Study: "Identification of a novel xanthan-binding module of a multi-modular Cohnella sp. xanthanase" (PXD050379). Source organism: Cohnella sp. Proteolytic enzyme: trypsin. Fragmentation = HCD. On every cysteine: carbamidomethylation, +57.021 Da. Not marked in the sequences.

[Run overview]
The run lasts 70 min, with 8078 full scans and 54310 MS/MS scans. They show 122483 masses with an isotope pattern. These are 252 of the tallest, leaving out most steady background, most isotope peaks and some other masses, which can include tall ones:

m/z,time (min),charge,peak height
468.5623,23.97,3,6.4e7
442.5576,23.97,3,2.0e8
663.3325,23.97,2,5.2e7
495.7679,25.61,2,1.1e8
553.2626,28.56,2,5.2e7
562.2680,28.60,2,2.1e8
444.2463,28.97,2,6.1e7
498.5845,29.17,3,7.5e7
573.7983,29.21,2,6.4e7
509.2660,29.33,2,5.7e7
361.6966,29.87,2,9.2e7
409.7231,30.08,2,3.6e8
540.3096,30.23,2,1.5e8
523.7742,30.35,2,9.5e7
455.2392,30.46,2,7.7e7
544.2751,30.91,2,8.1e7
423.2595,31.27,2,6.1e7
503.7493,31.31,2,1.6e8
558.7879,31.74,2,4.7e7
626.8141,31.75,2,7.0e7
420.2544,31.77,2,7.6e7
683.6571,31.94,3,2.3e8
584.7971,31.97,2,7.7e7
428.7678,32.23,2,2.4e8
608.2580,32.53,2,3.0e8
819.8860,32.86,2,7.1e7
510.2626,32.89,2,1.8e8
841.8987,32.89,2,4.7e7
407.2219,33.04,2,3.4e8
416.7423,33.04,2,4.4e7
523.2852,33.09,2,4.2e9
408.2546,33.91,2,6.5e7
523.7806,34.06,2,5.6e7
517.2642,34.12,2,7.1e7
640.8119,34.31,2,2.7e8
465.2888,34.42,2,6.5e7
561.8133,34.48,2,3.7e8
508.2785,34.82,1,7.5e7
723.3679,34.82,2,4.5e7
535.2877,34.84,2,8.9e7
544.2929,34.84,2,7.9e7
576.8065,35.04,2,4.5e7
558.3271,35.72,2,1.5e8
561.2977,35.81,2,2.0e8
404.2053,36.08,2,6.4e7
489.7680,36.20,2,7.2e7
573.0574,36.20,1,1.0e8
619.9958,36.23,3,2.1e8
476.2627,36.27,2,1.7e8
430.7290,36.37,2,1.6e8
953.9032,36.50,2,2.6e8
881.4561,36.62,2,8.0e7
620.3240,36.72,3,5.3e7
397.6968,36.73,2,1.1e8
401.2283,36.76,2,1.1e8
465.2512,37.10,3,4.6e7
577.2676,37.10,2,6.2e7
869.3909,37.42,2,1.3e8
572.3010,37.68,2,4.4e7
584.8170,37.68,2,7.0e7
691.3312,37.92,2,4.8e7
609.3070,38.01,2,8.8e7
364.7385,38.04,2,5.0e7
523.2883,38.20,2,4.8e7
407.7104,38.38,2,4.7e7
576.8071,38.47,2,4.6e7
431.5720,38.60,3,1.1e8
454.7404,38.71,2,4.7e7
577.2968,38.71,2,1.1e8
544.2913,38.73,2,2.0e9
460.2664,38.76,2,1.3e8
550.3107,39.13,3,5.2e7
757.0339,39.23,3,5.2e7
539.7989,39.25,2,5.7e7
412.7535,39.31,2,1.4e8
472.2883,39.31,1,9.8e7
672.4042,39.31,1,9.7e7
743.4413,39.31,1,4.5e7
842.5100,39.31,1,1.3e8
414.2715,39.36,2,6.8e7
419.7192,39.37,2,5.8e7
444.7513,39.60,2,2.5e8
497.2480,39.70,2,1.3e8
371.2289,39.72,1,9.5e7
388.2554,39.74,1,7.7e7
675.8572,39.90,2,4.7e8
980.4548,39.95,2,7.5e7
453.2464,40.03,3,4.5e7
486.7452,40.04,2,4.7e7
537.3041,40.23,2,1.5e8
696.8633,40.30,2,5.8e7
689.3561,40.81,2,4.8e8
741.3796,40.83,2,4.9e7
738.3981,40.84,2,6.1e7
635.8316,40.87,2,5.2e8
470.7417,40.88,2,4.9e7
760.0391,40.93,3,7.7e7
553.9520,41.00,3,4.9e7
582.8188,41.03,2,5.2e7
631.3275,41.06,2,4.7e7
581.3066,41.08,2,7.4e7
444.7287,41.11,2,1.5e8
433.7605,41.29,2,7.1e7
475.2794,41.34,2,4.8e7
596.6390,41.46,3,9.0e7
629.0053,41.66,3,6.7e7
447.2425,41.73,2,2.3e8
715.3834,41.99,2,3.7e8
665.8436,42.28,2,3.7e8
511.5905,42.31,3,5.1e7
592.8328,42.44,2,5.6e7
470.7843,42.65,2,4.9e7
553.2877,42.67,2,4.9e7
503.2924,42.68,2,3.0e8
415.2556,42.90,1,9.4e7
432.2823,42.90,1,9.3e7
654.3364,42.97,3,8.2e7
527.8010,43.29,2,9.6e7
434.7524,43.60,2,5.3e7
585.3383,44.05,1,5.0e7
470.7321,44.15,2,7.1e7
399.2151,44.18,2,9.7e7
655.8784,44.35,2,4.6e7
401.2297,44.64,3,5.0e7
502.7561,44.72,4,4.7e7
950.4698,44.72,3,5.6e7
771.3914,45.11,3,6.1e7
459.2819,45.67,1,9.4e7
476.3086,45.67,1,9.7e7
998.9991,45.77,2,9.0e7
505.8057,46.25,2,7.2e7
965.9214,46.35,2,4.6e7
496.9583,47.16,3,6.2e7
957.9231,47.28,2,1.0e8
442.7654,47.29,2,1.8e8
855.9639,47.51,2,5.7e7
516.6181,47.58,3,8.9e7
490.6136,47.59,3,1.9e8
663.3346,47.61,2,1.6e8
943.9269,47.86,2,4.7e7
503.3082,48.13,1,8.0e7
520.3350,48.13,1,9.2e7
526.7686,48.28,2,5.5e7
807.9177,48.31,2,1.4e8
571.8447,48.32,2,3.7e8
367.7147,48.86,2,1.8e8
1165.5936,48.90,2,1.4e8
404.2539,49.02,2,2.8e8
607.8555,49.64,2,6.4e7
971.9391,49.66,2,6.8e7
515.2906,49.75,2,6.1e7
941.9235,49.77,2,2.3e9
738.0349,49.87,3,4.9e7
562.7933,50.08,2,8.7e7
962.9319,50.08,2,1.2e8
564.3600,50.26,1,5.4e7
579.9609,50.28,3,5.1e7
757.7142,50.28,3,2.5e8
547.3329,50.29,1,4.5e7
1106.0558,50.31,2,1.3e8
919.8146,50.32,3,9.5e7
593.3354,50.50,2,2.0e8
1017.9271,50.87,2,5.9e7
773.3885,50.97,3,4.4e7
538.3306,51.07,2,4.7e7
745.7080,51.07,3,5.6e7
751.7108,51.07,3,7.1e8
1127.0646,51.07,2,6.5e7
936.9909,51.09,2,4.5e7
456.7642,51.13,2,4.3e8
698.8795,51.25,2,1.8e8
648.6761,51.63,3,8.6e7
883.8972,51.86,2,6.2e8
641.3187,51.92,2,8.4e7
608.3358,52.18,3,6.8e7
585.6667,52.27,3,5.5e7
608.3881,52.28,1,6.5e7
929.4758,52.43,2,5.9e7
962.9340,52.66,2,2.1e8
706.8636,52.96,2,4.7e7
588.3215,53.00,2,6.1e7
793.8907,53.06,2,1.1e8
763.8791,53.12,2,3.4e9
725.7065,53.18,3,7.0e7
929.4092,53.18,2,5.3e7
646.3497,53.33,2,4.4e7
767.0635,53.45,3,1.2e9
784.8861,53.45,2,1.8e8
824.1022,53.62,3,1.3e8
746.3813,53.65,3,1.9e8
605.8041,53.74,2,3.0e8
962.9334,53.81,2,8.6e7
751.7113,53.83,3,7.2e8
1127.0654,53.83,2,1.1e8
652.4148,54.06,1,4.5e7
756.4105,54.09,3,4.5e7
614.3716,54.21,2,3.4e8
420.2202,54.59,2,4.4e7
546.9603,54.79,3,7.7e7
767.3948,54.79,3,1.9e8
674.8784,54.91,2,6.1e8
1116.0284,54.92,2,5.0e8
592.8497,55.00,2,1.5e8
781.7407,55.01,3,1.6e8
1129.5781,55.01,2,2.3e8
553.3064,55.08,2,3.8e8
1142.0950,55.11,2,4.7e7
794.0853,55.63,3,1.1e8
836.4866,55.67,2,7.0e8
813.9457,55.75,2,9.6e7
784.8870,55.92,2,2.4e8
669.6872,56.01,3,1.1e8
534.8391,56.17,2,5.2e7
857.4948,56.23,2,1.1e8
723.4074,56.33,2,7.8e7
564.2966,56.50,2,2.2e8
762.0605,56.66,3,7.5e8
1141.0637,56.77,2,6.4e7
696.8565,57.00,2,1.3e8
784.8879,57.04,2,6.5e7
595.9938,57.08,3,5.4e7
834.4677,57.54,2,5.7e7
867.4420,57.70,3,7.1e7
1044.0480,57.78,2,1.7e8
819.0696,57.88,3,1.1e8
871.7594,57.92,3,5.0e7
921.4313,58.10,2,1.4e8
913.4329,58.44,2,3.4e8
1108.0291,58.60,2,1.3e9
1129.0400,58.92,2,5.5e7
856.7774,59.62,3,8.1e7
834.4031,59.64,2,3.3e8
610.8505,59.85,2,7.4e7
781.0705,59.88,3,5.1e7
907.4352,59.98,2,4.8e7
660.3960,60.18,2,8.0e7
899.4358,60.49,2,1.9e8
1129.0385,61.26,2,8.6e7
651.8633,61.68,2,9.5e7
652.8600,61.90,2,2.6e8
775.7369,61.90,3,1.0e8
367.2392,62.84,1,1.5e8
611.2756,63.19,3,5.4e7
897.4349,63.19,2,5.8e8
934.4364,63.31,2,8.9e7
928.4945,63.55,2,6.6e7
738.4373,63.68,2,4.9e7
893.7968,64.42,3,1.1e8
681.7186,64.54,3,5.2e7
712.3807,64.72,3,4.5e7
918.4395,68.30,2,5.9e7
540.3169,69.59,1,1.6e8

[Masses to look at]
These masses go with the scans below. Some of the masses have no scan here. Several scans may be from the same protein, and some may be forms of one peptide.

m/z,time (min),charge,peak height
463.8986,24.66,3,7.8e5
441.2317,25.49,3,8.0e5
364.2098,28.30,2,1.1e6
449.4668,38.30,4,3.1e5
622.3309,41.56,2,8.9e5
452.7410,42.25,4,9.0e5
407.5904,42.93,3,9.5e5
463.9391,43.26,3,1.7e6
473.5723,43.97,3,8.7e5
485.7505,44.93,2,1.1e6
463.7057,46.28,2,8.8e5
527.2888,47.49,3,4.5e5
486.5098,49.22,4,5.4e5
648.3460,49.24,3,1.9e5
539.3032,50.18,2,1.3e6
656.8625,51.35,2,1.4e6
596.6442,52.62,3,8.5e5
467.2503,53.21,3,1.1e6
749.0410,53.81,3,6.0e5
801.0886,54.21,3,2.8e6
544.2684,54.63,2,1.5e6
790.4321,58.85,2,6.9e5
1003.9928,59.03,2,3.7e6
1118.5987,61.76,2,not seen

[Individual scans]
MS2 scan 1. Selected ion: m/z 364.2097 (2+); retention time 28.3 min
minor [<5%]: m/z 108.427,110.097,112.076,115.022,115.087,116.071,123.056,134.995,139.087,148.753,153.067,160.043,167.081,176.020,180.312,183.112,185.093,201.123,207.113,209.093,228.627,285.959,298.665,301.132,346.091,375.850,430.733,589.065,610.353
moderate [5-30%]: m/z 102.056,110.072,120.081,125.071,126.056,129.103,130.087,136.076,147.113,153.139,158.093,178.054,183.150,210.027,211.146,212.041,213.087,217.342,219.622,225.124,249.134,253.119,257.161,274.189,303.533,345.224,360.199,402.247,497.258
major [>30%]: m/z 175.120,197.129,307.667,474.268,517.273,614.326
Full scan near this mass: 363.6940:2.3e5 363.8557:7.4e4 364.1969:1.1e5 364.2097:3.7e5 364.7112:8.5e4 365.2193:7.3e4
Annotated peaks: y1 (175.120); y2 (274.189); y3 (345.224); y4 (402.247); y5 (517.273); y6 (614.326); y6²⁺ (307.667); b2 (211.146); y1-NH3 (158.093); y2-NH3 (257.161); y6-H2O²⁺ (298.665); a2 (183.150); internal PD-CO (185.093); internal PD (213.087)
What it could be:
  LPDGAVR [98%]
From: Threonine--tRNA ligase (thrS, A0ABT6TCU4, Cohnella hashimotonis)

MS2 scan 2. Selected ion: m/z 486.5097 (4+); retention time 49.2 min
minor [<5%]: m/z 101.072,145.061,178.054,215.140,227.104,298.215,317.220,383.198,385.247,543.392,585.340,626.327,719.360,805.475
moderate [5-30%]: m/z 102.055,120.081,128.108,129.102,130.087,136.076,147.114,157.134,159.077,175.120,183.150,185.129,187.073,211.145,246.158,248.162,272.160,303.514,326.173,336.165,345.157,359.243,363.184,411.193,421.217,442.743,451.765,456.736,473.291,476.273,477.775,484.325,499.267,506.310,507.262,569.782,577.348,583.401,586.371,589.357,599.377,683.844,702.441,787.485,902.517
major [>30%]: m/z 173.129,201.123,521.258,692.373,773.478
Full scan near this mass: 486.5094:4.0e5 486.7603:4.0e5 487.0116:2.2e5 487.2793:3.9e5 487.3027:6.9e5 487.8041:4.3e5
Annotated peaks: y1 (175.120); y2 (246.158); y3 (359.243); y4 (506.310); y5 (577.348); y6 (692.373); y8 (902.517); y8²⁺ (451.765); b4 (499.267); b6²⁺ (336.165); b8²⁺ (421.217); b9²⁺ (456.736); b10²⁺ (521.258); b11²⁺ (569.782); b12²⁺ (626.327); b13²⁺ (683.844); b14²⁺ (719.360); internal PID (326.173); immonium E (102.055); immonium F (120.081)
What it could be:
  RRGEGDIGAEPIDAFIAR [99%]
From: Threonine--tRNA ligase (thrS, A0ABT6TCU4, Cohnella hashimotonis)
Likely co-fragmented peptide: TVAILLDTK (2+, m/z 487.30): y1 (147.114); b2 (201.123); y2 (248.162); b3 (272.160); b4 (385.247); y4 (476.273); y5 (589.357); y6 (702.441); y7 (773.478)

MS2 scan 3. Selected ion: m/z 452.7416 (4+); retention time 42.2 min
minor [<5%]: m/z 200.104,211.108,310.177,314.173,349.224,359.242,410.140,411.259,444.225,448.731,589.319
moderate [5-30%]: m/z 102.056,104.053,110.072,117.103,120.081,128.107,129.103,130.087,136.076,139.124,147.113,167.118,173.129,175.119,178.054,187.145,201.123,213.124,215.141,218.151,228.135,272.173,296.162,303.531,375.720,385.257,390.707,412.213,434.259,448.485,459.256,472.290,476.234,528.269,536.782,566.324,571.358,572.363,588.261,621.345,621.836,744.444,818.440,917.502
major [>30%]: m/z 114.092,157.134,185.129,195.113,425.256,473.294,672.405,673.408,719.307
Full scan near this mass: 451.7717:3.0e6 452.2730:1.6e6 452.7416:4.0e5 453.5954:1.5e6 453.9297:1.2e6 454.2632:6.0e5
Annotated peaks: y1 (147.113); y2 (218.151); y4 (476.234); y5 (589.319); b9²⁺ (536.782); y1-H2O (129.103); y1-NH3 (130.087); y2-NH3 (201.123); b9-NH3²⁺ (528.269); precursor-NH3⁴⁺ (448.485); immonium E (102.056); immonium H (110.072); immonium F (120.081)
What it could be:
  KAQLDEHLHFLEEAK [90%]
From: Threonine--tRNA ligase (thrS, A0ABT6TCU4, Cohnella hashimotonis)

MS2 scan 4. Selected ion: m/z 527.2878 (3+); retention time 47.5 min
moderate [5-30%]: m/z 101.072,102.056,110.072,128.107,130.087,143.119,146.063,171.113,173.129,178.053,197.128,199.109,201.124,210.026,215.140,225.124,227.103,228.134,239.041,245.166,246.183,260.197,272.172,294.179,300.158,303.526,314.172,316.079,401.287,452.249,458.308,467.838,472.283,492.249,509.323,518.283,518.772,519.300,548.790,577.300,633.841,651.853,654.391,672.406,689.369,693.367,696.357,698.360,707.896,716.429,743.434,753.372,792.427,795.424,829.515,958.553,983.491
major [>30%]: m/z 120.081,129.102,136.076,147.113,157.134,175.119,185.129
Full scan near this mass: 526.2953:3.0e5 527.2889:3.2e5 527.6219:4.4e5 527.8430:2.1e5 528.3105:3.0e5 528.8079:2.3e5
Annotated peaks: y1 (147.113); y2 (294.179); y5 (696.357); y6 (795.424); y8 (983.491); y8²⁺ (492.249); y9²⁺ (548.790); y10²⁺ (577.300); y11²⁺ (633.841); y12²⁺ (698.360); b2 (185.129); b3 (314.172); b7 (654.391); y1-H2O (129.102); y1-NH3 (130.087); y12-H2O²⁺ (689.369); a2 (157.134); internal LG-CO (143.119); internal LG (171.113); internal GIG (228.134); internal ELG (300.158); immonium Q (101.072); immonium E (102.056); immonium H (110.072); immonium F (120.081)
What it could be:
  AIELGIGMVHQHFK [99%]
From: ABC transporter ATP-binding protein (KB449_10025, A0ABT6TEP6, Cohnella hashimotonis)

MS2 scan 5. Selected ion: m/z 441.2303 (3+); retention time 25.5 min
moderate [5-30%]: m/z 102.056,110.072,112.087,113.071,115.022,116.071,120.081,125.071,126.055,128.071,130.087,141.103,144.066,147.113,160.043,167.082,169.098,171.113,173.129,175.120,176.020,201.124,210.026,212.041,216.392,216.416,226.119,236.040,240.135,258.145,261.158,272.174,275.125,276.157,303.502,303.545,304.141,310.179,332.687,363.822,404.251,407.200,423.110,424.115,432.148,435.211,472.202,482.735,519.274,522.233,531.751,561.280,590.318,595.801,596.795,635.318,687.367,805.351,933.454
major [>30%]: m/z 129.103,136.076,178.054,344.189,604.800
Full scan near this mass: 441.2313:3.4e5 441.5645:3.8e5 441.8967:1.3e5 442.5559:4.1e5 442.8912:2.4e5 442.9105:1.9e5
Annotated peaks: y1 (147.113); y2 (276.157); y3 (404.251); y4 (519.274); y5 (590.318); y6 (687.367); y6²⁺ (344.189); y9²⁺ (561.280); y10²⁺ (604.800); b2 (201.124); b5 (635.318); y1-H2O (129.103); y1-NH3 (130.087); y2-H2O (258.145); y10-H2O²⁺ (595.801); a2 (173.129); internal SYRD (522.233); immonium E (102.056); immonium R-NH3 (112.087); immonium Y (136.076)
What it could be:
  LSYRDPADKEK [99%]
From: Threonine--tRNA ligase (thrS, A0ABT6TCU4, Cohnella hashimotonis)

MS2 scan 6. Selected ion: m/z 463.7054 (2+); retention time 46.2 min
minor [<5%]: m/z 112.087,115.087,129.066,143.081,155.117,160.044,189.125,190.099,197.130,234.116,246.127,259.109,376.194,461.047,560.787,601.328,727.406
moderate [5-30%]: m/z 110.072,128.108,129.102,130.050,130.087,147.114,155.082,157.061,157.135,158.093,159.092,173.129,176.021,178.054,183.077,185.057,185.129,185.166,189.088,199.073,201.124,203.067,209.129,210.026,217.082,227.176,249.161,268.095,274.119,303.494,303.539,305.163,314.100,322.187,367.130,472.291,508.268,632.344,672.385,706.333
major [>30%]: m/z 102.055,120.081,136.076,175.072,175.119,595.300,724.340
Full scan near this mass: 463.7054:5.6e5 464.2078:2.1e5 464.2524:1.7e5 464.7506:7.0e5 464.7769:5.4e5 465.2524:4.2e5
Annotated peaks: y1 (175.119); y2 (322.187); y3 (508.268); y4 (595.300); y5 (724.340); b2 (203.067); y1-NH3 (158.093); y2-NH3 (305.163); y5-H2O (706.333); b2-H2O (185.057); b3-H2O (314.100); a2 (175.072); internal ES-CO (189.088); internal ES-H2O (199.073); internal ES (217.082); internal SW-CO (246.127); internal SW (274.119); immonium E (102.055); immonium R-NH3 (112.087); immonium F (120.081); immonium W (159.092)
What it could be:
  SDESWFR [98%]
From: Multiple sugar transport system substrate-binding protein (DFP98_10334, A0A3D9KIB8, Cohnella phaseoli)

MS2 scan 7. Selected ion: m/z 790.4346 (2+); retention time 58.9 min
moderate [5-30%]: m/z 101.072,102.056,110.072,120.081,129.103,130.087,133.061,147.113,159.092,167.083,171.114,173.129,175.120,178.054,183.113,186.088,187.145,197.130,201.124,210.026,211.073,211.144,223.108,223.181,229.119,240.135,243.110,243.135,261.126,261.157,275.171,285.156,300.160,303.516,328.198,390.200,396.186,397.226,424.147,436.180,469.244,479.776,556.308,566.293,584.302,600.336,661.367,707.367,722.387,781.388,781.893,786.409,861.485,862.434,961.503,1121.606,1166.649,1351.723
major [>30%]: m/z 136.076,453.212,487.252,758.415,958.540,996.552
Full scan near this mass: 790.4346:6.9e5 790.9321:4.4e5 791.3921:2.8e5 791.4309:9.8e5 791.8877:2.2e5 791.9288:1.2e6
Annotated peaks: y1 (147.113); y3 (275.171); y4 (390.200); y5 (487.252); y6 (600.336); y7 (786.409); y9 (996.552); y11 (1166.649); y13 (1351.723); b2 (229.119); b6 (584.302); y1-H2O (129.103); y1-NH3 (130.087); b4-H2O (396.186); b5-H2O (453.212); b6-H2O (566.293); a1 (102.056); a2 (201.124); a6 (556.308); internal GL (171.114); internal GQ (186.088); internal LP (211.144); internal GQG (243.110); internal VGQ (285.156); internal PLW (397.226); internal PLWLPN(deam) (722.387); immonium Q (101.072); immonium W (159.092)
What it could be:
  EVGQGLPLWLPN(deam)GAK [99%]
From: Threonine--tRNA ligase (thrS, A0ABT6TCU4, Cohnella hashimotonis)

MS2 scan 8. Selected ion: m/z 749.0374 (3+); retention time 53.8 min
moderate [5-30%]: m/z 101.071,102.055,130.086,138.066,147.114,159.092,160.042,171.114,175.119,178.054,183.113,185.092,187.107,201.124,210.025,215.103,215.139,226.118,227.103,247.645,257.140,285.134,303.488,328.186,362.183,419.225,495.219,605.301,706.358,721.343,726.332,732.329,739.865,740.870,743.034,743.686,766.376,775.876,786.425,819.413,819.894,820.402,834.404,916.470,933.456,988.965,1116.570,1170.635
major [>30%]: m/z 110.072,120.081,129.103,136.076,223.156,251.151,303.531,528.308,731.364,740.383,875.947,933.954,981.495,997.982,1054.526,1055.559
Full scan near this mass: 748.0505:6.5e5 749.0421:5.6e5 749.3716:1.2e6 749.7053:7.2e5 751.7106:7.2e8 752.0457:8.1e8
Annotated peaks: y1 (175.119); y3²⁺ (247.645); y16²⁺ (933.456); y17²⁺ (997.982); y18²⁺ (1054.526); b2 (251.151); b7 (766.376); y6-NH3 (834.404); y12-H2O²⁺ (731.364); y17-H2O²⁺ (988.965); b3-H2O (362.183); a2 (223.156); precursor-H2O³⁺ (743.034); immonium E (102.055); immonium H (110.072); immonium Y (136.076); y16²⁺ M+1 (933.954)
What it could be:
  HLEELSGMSPEALVED(me)RYR [20%]
  HLEELSGMSPEALVE(me)DRYR [10%]
  HLEELSGMSPE(me)ALVEDRYR [5%]
Same sequence; the site is what is uncertain.
From: Acetyl-coenzyme A carboxylase carboxyl transferase subunit alpha (accA, A0ABT6TCM5, Cohnella hashimotonis), if the peptide is right

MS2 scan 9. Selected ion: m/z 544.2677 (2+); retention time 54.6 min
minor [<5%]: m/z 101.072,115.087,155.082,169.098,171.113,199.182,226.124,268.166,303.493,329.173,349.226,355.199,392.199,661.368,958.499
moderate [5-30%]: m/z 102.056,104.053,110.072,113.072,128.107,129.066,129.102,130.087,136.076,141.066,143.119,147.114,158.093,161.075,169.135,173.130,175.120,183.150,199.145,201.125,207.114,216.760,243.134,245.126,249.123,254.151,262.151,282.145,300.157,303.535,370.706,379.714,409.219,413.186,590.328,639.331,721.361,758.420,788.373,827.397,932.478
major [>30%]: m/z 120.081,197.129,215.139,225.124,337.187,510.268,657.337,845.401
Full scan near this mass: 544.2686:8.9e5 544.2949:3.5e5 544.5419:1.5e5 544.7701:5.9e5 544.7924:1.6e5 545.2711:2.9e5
Annotated peaks: y1 (175.120); y2 (262.151); y3 (409.219); y4 (510.268); y5 (657.337); y5²⁺ (329.173); y6 (788.373); y7 (845.401); y8 (958.499); b2 (243.134); b3 (300.157); y1-NH3 (158.093); y2-NH3 (245.126); y3-NH3 (392.199); y5-H2O (639.331); y7-H2O (827.397); b2-H2O (225.124); b3-H2O (282.145); b4-H2O (413.186); a1 (102.056); a2 (215.139); internal LG-CO (143.119); internal LG (171.113); internal FT (249.123); immonium M (104.053); immonium F (120.081)
What it could be:
  ELGMFTFSR [99%]
From: Threonine--tRNA ligase (thrS, A0ABT6TCU4, Cohnella hashimotonis)

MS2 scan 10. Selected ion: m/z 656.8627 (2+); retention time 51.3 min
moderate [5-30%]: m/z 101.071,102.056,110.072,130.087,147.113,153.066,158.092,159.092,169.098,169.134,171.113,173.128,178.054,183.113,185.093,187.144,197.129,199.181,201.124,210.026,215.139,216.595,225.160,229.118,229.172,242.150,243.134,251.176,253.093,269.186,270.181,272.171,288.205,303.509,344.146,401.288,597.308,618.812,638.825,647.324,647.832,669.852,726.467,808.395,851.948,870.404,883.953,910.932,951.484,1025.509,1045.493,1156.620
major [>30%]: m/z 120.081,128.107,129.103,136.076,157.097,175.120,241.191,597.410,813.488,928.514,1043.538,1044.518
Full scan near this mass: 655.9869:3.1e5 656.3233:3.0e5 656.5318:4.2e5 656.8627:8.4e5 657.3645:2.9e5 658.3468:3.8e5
Annotated peaks: y1 (175.120); y2 (288.205); y3 (401.288); y5 (597.410); y7 (813.488); y8 (928.514); y9 (1043.538); y10 (1156.620); b2 (157.097); b3 (270.181); b10 (1025.509); y1-NH3 (158.092); a2 (129.103); internal PV-CO (169.134); internal PV (197.129); internal ID-CO (201.124); internal ID (229.118); internal IDD (344.146); immonium E (102.056)
What it could be:
  GVIDDSEPVLLR [99%]
From: Riboflavin biosynthesis protein RibBA (ribBA, A0ABT6TF39, Cohnella hashimotonis)

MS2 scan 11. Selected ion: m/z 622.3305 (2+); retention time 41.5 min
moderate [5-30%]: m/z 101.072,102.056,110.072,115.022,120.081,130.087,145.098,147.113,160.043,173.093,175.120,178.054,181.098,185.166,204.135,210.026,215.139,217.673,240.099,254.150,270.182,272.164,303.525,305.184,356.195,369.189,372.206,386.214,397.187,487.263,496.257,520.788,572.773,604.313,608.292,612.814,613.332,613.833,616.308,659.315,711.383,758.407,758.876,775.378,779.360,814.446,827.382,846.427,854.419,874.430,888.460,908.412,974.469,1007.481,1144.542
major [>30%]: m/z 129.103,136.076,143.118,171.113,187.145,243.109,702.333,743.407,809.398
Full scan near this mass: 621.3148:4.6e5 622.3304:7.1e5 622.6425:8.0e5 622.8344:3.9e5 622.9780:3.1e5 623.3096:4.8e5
Annotated peaks: y1 (175.120); y6 (743.407); y6²⁺ (372.206); y7 (814.446); y8 (974.469); b2 (171.113); b3 (270.182); b7 (711.383); a2 (143.118); precursor-H2O²⁺ (613.332); immonium Q (101.072); immonium E (102.056)
What it could be:
  GLVCAPITQER [80%]
From: Riboflavin biosynthesis protein RibBA (ribBA, A0ABT6TF39, Cohnella hashimotonis), if the peptide is right

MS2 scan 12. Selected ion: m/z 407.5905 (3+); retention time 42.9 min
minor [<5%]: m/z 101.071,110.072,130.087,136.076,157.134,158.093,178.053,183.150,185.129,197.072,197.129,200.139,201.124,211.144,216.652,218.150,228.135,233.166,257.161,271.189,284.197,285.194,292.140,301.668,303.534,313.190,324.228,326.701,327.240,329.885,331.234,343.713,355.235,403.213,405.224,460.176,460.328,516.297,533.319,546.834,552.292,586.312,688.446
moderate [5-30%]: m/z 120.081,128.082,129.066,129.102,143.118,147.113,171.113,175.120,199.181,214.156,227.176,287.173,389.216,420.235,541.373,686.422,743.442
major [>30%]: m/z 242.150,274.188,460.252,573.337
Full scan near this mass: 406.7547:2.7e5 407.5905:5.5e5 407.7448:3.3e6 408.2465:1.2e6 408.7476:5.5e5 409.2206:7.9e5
Annotated peaks: y1 (147.113); y2 (218.150); y3 (331.234); y5 (541.373); y5²⁺ (271.189); y6 (688.446); y10²⁺ (546.834); b4 (420.235); b5 (533.319); y1-H2O (129.102); y1-NH3 (130.087); y2-H2O (200.139); y2-NH3 (201.124); b4-NH3 (403.213); b5-NH3 (516.297); immonium H (110.072); immonium F (120.081)
What it could be:
  KPGHIFPLIAK [90%]
From: Riboflavin biosynthesis protein RibBA (ribBA, A0ABT6TF39, Cohnella hashimotonis)

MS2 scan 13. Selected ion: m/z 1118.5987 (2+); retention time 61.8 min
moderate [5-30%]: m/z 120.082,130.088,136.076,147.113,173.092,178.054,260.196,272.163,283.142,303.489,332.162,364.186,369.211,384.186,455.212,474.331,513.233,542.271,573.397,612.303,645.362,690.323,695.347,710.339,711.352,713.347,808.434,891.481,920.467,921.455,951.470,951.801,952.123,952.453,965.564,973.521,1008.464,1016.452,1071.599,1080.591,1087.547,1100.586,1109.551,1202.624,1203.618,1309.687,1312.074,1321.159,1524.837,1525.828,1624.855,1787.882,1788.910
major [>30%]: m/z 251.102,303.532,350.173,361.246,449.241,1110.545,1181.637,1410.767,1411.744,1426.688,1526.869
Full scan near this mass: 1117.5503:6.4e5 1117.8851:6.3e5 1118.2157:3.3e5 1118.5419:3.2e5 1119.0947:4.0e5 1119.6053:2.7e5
Annotated peaks: y11 (1071.599); y12 (1202.624); y15 (1525.828); b4 (455.212); b7 (710.339); b9 (920.467); y14-H2O (1410.767); immonium F (120.082); y12 M+1 (1203.618)
What it could be:
  LPEDPGTPIIMVGPGTGIAPFR at M+1 [50%]
From: Assimilatory sulfite reductase (NADPH) flavoprotein subunit (KB449_13265, A0ABT6TJ10, Cohnella hashimotonis), if the peptide is right

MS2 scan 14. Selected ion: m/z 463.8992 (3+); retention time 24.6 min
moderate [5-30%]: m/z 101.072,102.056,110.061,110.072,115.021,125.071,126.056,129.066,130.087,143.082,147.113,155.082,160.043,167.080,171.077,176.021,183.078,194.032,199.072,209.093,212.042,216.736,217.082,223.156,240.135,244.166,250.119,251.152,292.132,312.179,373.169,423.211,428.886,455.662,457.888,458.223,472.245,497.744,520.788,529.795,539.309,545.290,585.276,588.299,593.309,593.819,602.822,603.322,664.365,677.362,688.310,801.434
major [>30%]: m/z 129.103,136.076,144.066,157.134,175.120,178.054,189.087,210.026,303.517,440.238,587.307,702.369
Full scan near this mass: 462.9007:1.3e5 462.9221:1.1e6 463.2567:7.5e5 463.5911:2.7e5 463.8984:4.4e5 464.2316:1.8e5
Annotated peaks: y1 (175.120); y2 (312.179); y3 (440.238); y4 (539.309); y5 (702.369); y6 (801.434); y8²⁺ (529.795); y9²⁺ (587.307); b2 (217.082); b6 (688.310); y3-NH3 (423.211); y8-H2O²⁺ (520.788); b2-H2O (199.072); a2 (189.087); precursor-H2O³⁺ (457.888); precursor-NH3³⁺ (458.223); internal DEKV (472.245); immonium Q (101.072); immonium E (102.056); immonium H (110.072); immonium Y (136.076)
What it could be:
  DTDEKVYVQHR [99%]
From: Assimilatory sulfite reductase (NADPH) flavoprotein subunit (KB449_13265, A0ABT6TJ10, Cohnella hashimotonis)

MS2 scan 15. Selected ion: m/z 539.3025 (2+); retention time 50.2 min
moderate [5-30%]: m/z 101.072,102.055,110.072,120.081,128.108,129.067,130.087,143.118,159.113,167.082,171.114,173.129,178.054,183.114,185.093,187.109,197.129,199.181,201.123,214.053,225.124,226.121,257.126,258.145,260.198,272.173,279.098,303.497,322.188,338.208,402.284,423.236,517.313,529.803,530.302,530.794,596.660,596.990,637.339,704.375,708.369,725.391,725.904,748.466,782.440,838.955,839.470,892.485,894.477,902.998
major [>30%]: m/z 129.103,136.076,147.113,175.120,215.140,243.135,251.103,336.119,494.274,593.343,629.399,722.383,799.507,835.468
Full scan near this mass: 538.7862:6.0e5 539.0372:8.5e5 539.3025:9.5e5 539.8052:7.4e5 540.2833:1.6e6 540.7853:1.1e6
Annotated peaks: y1 (147.113); y2 (260.198); y6 (629.399); y8 (799.507); b2 (279.098); b3 (336.119); y1-H2O (129.103); y1-NH3 (130.087); a2 (251.103); precursor-H2O²⁺ (530.302); precursor-NH3²⁺ (530.794); internal GAQ (257.126); immonium Q (101.072); immonium Y (136.076)
What it could be:
  DYGIGAQILK [80%]
From: Riboflavin biosynthesis protein RibBA (ribBA, A0ABT6TF39, Cohnella hashimotonis), if the peptide is right

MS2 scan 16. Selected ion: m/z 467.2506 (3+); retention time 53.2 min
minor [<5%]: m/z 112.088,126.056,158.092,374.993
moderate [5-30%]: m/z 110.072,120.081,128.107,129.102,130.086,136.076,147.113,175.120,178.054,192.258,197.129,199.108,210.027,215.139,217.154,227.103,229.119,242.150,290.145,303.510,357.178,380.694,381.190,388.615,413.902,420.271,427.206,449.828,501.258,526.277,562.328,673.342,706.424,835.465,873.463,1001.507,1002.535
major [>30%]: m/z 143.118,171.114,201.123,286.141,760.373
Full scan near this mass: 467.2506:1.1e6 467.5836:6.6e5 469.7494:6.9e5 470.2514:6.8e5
Annotated peaks: y1 (175.120); y2 (290.145); y3 (427.206); y4 (526.277); y5 (673.342); y6 (760.373); y6²⁺ (380.694); y7 (873.463); y9 (1001.507); y9²⁺ (501.258); b2 (171.114); b3 (286.141); y1-NH3 (158.092); a2 (143.118); internal IS (201.123); internal LD (229.119); internal IGA (242.150); internal DIGA (357.178); immonium H (110.072); immonium R-NH3 (112.088); immonium F (120.081)
What it could be:
  GLDIGAISFVHDR [99%]
From: ABC transporter ATP-binding protein (KB449_10025, A0ABT6TEP6, Cohnella hashimotonis)

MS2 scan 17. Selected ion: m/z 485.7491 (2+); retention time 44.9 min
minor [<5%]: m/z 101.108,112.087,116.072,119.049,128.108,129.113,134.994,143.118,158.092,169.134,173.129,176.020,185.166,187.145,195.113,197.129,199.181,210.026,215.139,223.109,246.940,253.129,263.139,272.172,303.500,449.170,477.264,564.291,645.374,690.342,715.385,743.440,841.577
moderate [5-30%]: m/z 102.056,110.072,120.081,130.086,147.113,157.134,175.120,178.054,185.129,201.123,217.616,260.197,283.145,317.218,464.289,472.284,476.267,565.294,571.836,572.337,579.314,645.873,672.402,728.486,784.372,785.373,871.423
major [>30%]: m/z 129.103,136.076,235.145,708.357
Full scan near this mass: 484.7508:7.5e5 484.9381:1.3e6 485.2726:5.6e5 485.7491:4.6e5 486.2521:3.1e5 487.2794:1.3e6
Annotated peaks: y1 (147.113); y2 (260.197); y3 (317.218); y4 (464.289); y5 (579.314); y6 (708.357); y7 (871.423); b2 (263.139); y1-H2O (129.103); y1-NH3 (130.086); y6-H2O (690.342); a2 (235.145); internal EDFG (449.170); immonium K (101.108); immonium E (102.056); immonium F (120.081); immonium Y (136.076)
What it could be:
  VYEDFGLK [65%]
  VYEDFGIK [30%]
These differ only by I and L, which have the same mass.
From: Threonine--tRNA ligase (thrS, A0ABT6TCU4, Cohnella hashimotonis)

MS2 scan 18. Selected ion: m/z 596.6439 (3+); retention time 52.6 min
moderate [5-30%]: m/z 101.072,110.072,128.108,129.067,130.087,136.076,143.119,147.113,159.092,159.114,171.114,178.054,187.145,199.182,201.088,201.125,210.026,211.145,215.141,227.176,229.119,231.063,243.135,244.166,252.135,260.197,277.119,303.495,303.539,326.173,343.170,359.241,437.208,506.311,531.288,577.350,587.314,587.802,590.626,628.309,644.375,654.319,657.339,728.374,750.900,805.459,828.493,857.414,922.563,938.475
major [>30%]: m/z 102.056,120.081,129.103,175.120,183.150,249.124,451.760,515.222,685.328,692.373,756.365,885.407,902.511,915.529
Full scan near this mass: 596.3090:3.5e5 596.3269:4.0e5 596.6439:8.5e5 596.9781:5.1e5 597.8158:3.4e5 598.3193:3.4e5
Annotated peaks: y1 (175.120); y3 (359.241); y4 (506.311); y5 (577.350); y6 (692.373); y7 (805.459); y8 (902.511); y8²⁺ (451.760); b3 (343.170); b5 (515.222); b6 (628.309); b7 (685.328); b8 (756.365); b9 (885.407); a8 (728.374); a9 (857.414); internal GA-CO (101.072); internal GA (129.067); internal IG-CO (143.119); internal IG (171.114); internal PI-CO (183.150); internal AE (201.088); internal DI-CO (201.125); internal PI (211.145); internal DI (229.119); internal PID (326.173); immonium E (102.056); immonium F (120.081)
What it could be:
  RGEGDIGAEPIDAFIAR at M+1 [99%]
From: Threonine--tRNA ligase (thrS, A0ABT6TCU4, Cohnella hashimotonis)

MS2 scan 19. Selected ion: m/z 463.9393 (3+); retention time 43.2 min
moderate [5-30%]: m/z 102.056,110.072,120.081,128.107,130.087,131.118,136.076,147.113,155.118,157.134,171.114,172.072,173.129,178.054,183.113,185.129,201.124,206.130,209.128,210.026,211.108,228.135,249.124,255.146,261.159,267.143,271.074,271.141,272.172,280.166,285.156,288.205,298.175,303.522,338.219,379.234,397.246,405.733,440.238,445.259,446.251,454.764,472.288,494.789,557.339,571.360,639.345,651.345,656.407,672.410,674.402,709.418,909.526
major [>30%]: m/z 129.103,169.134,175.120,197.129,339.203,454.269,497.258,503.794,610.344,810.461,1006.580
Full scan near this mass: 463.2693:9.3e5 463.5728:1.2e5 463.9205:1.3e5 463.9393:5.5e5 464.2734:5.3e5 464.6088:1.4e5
Annotated peaks: y1 (175.120); y3 (440.238); y4 (497.258); y6 (709.418); y7 (810.461); y7²⁺ (405.733); y8 (909.526); y9 (1006.580); y9²⁺ (503.794); b2 (228.135); b3 (285.156); y9-H2O²⁺ (494.789); b2-NH3 (211.108); b3-H2O (267.143); internal NGV (271.141); internal PVT-H2O (280.166); internal PVT (298.175); internal VPVT (397.246); immonium H (110.072)
What it could be:
  LNGVPVTIVGHQR [95%]
From: a variant or close relative of Acetyl-coenzyme A carboxylase carboxyl transferase subunit alpha (accA, A0ABT6TCM5, Cohnella hashimotonis)

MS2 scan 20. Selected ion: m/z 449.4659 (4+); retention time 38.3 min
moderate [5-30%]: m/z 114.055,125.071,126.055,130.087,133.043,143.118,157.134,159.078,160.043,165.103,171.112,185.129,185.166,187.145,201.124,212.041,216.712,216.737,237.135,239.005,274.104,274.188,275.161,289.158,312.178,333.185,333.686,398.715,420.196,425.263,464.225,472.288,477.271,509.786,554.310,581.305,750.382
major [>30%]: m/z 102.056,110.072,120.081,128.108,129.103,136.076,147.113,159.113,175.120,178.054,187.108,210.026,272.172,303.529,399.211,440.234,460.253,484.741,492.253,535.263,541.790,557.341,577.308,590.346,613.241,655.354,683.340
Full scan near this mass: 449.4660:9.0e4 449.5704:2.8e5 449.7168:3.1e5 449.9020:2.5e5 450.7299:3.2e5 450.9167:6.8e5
Annotated peaks: y1 (175.120); y2 (312.178); y3 (399.211); y5 (683.340); y6²⁺ (398.715); y8²⁺ (484.741); y9²⁺ (535.263); b2 (237.135); b5 (613.241); internal TGD (274.104); immonium E (102.056); immonium H (110.072); immonium F (120.081); immonium C(cam) (133.043)
What it could be:
  VHSECLTGDIFHSHR [99%]
From: Riboflavin biosynthesis protein RibBA (ribBA, A0ABT6TF39, Cohnella hashimotonis)

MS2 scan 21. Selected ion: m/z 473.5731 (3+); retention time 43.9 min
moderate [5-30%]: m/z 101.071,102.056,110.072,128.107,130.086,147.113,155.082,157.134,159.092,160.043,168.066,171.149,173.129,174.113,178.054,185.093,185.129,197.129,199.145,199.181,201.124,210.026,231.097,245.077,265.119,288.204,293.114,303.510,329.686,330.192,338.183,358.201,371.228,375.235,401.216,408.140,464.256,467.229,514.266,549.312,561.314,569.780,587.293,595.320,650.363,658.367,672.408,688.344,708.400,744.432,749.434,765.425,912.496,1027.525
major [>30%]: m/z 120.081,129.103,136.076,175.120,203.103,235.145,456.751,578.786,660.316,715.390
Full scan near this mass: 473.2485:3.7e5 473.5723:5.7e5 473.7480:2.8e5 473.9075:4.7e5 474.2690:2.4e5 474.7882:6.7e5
Annotated peaks: y1 (175.120); y2 (338.183); y3 (467.229); y4 (595.320); y5 (708.400); y6 (765.425); y7 (912.496); y7²⁺ (456.751); y8 (1027.525); y8²⁺ (514.266); y9²⁺ (578.786); y10²⁺ (660.316); y9-H2O²⁺ (569.780); a2 (235.145); internal ED (245.077); internal YE-CO (265.119); internal YE (293.114); internal LKE (371.228); internal YED (408.140); immonium E (102.056); immonium F (120.081); immonium Y (136.076)
What it could be:
  VYEDFGLKEYR [65%]
  VYEDFGIKEYR [30%]
These differ only by I and L, which have the same mass.
From: Threonine--tRNA ligase (thrS, A0ABT6TCU4, Cohnella hashimotonis)

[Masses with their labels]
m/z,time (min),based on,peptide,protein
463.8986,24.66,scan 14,DTDEKVYVQHR,Assimilatory sulfite reductase (NADPH) flavoprotein subunit (A0ABT6TJ10)
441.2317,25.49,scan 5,LSYRDPADKEK,thrS
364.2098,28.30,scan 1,LPDGAVR,thrS
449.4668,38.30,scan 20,VHSECLTGDIFHSHR,ribBA
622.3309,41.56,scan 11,GLVCAPITQER (uncertain),"ribBA, if the peptide is right"
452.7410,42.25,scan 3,KAQLDEHLHFLEEAK,thrS
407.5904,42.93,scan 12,KPGHIFPLIAK,ribBA
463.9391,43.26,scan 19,LNGVPVTIVGHQR,a variant or close relative of accA
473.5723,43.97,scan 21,VYEDFGLKEYR (I or L uncertain),thrS
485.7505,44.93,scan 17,VYEDFGLK (I or L uncertain),thrS
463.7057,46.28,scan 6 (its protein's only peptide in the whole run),SDESWFR,Multiple sugar transport system substrate-binding protein (A0A3D9KIB8) (rests on one peptide)
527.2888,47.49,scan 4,AIELGIGMVHQHFK,ABC transporter ATP-binding protein (A0ABT6TEP6)
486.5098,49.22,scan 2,RRGEGDIGAEPIDAFIAR,thrS
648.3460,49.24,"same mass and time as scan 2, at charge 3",RRGEGDIGAEPIDAFIAR,thrS
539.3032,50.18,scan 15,DYGIGAQILK (uncertain),"ribBA, if the peptide is right"
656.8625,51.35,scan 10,GVIDDSEPVLLR,ribBA
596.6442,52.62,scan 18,RGEGDIGAEPIDAFIAR at M+1,thrS
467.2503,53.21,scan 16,GLDIGAISFVHDR,ABC transporter ATP-binding protein (A0ABT6TEP6)
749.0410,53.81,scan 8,HLEELSGMSPEALVED(me)RYR (only a guess),"accA, if the peptide is right"
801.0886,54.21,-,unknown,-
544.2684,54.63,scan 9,ELGMFTFSR,thrS
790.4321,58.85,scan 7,EVGQGLPLWLPN(deam)GAK,thrS
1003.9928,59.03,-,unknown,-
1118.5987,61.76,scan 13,LPEDPGTPIIMVGPGTGIAPFR at M+1 (uncertain),"Assimilatory sulfite reductase (NADPH) flavoprotein subunit (A0ABT6TJ10), if the peptide is right"

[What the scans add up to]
- Scans 1, 2, 3, 5, 7, 9, 17, 18 and 21: 9 peptides of Threonine--tRNA ligase (thrS, A0ABT6TCU4, Cohnella hashimotonis). These scans cover residues 7-13, 228-242, 252-275, 411-421, 424-434 and 618-635 of its 646 residues.
- Scans 4 and 16: 2 peptides of ABC transporter ATP-binding protein (KB449_10025, A0ABT6TEP6, Cohnella hashimotonis). These scans cover residues 79-92 and 435-447 of its 513 residues.
- Scans 10, 12 and 20: 3 peptides of Riboflavin biosynthesis protein RibBA (ribBA, A0ABT6TF39, Cohnella hashimotonis). These scans cover residues 125-135 and 243-269 of its 428 residues. Scans 11 and 15 may belong here too.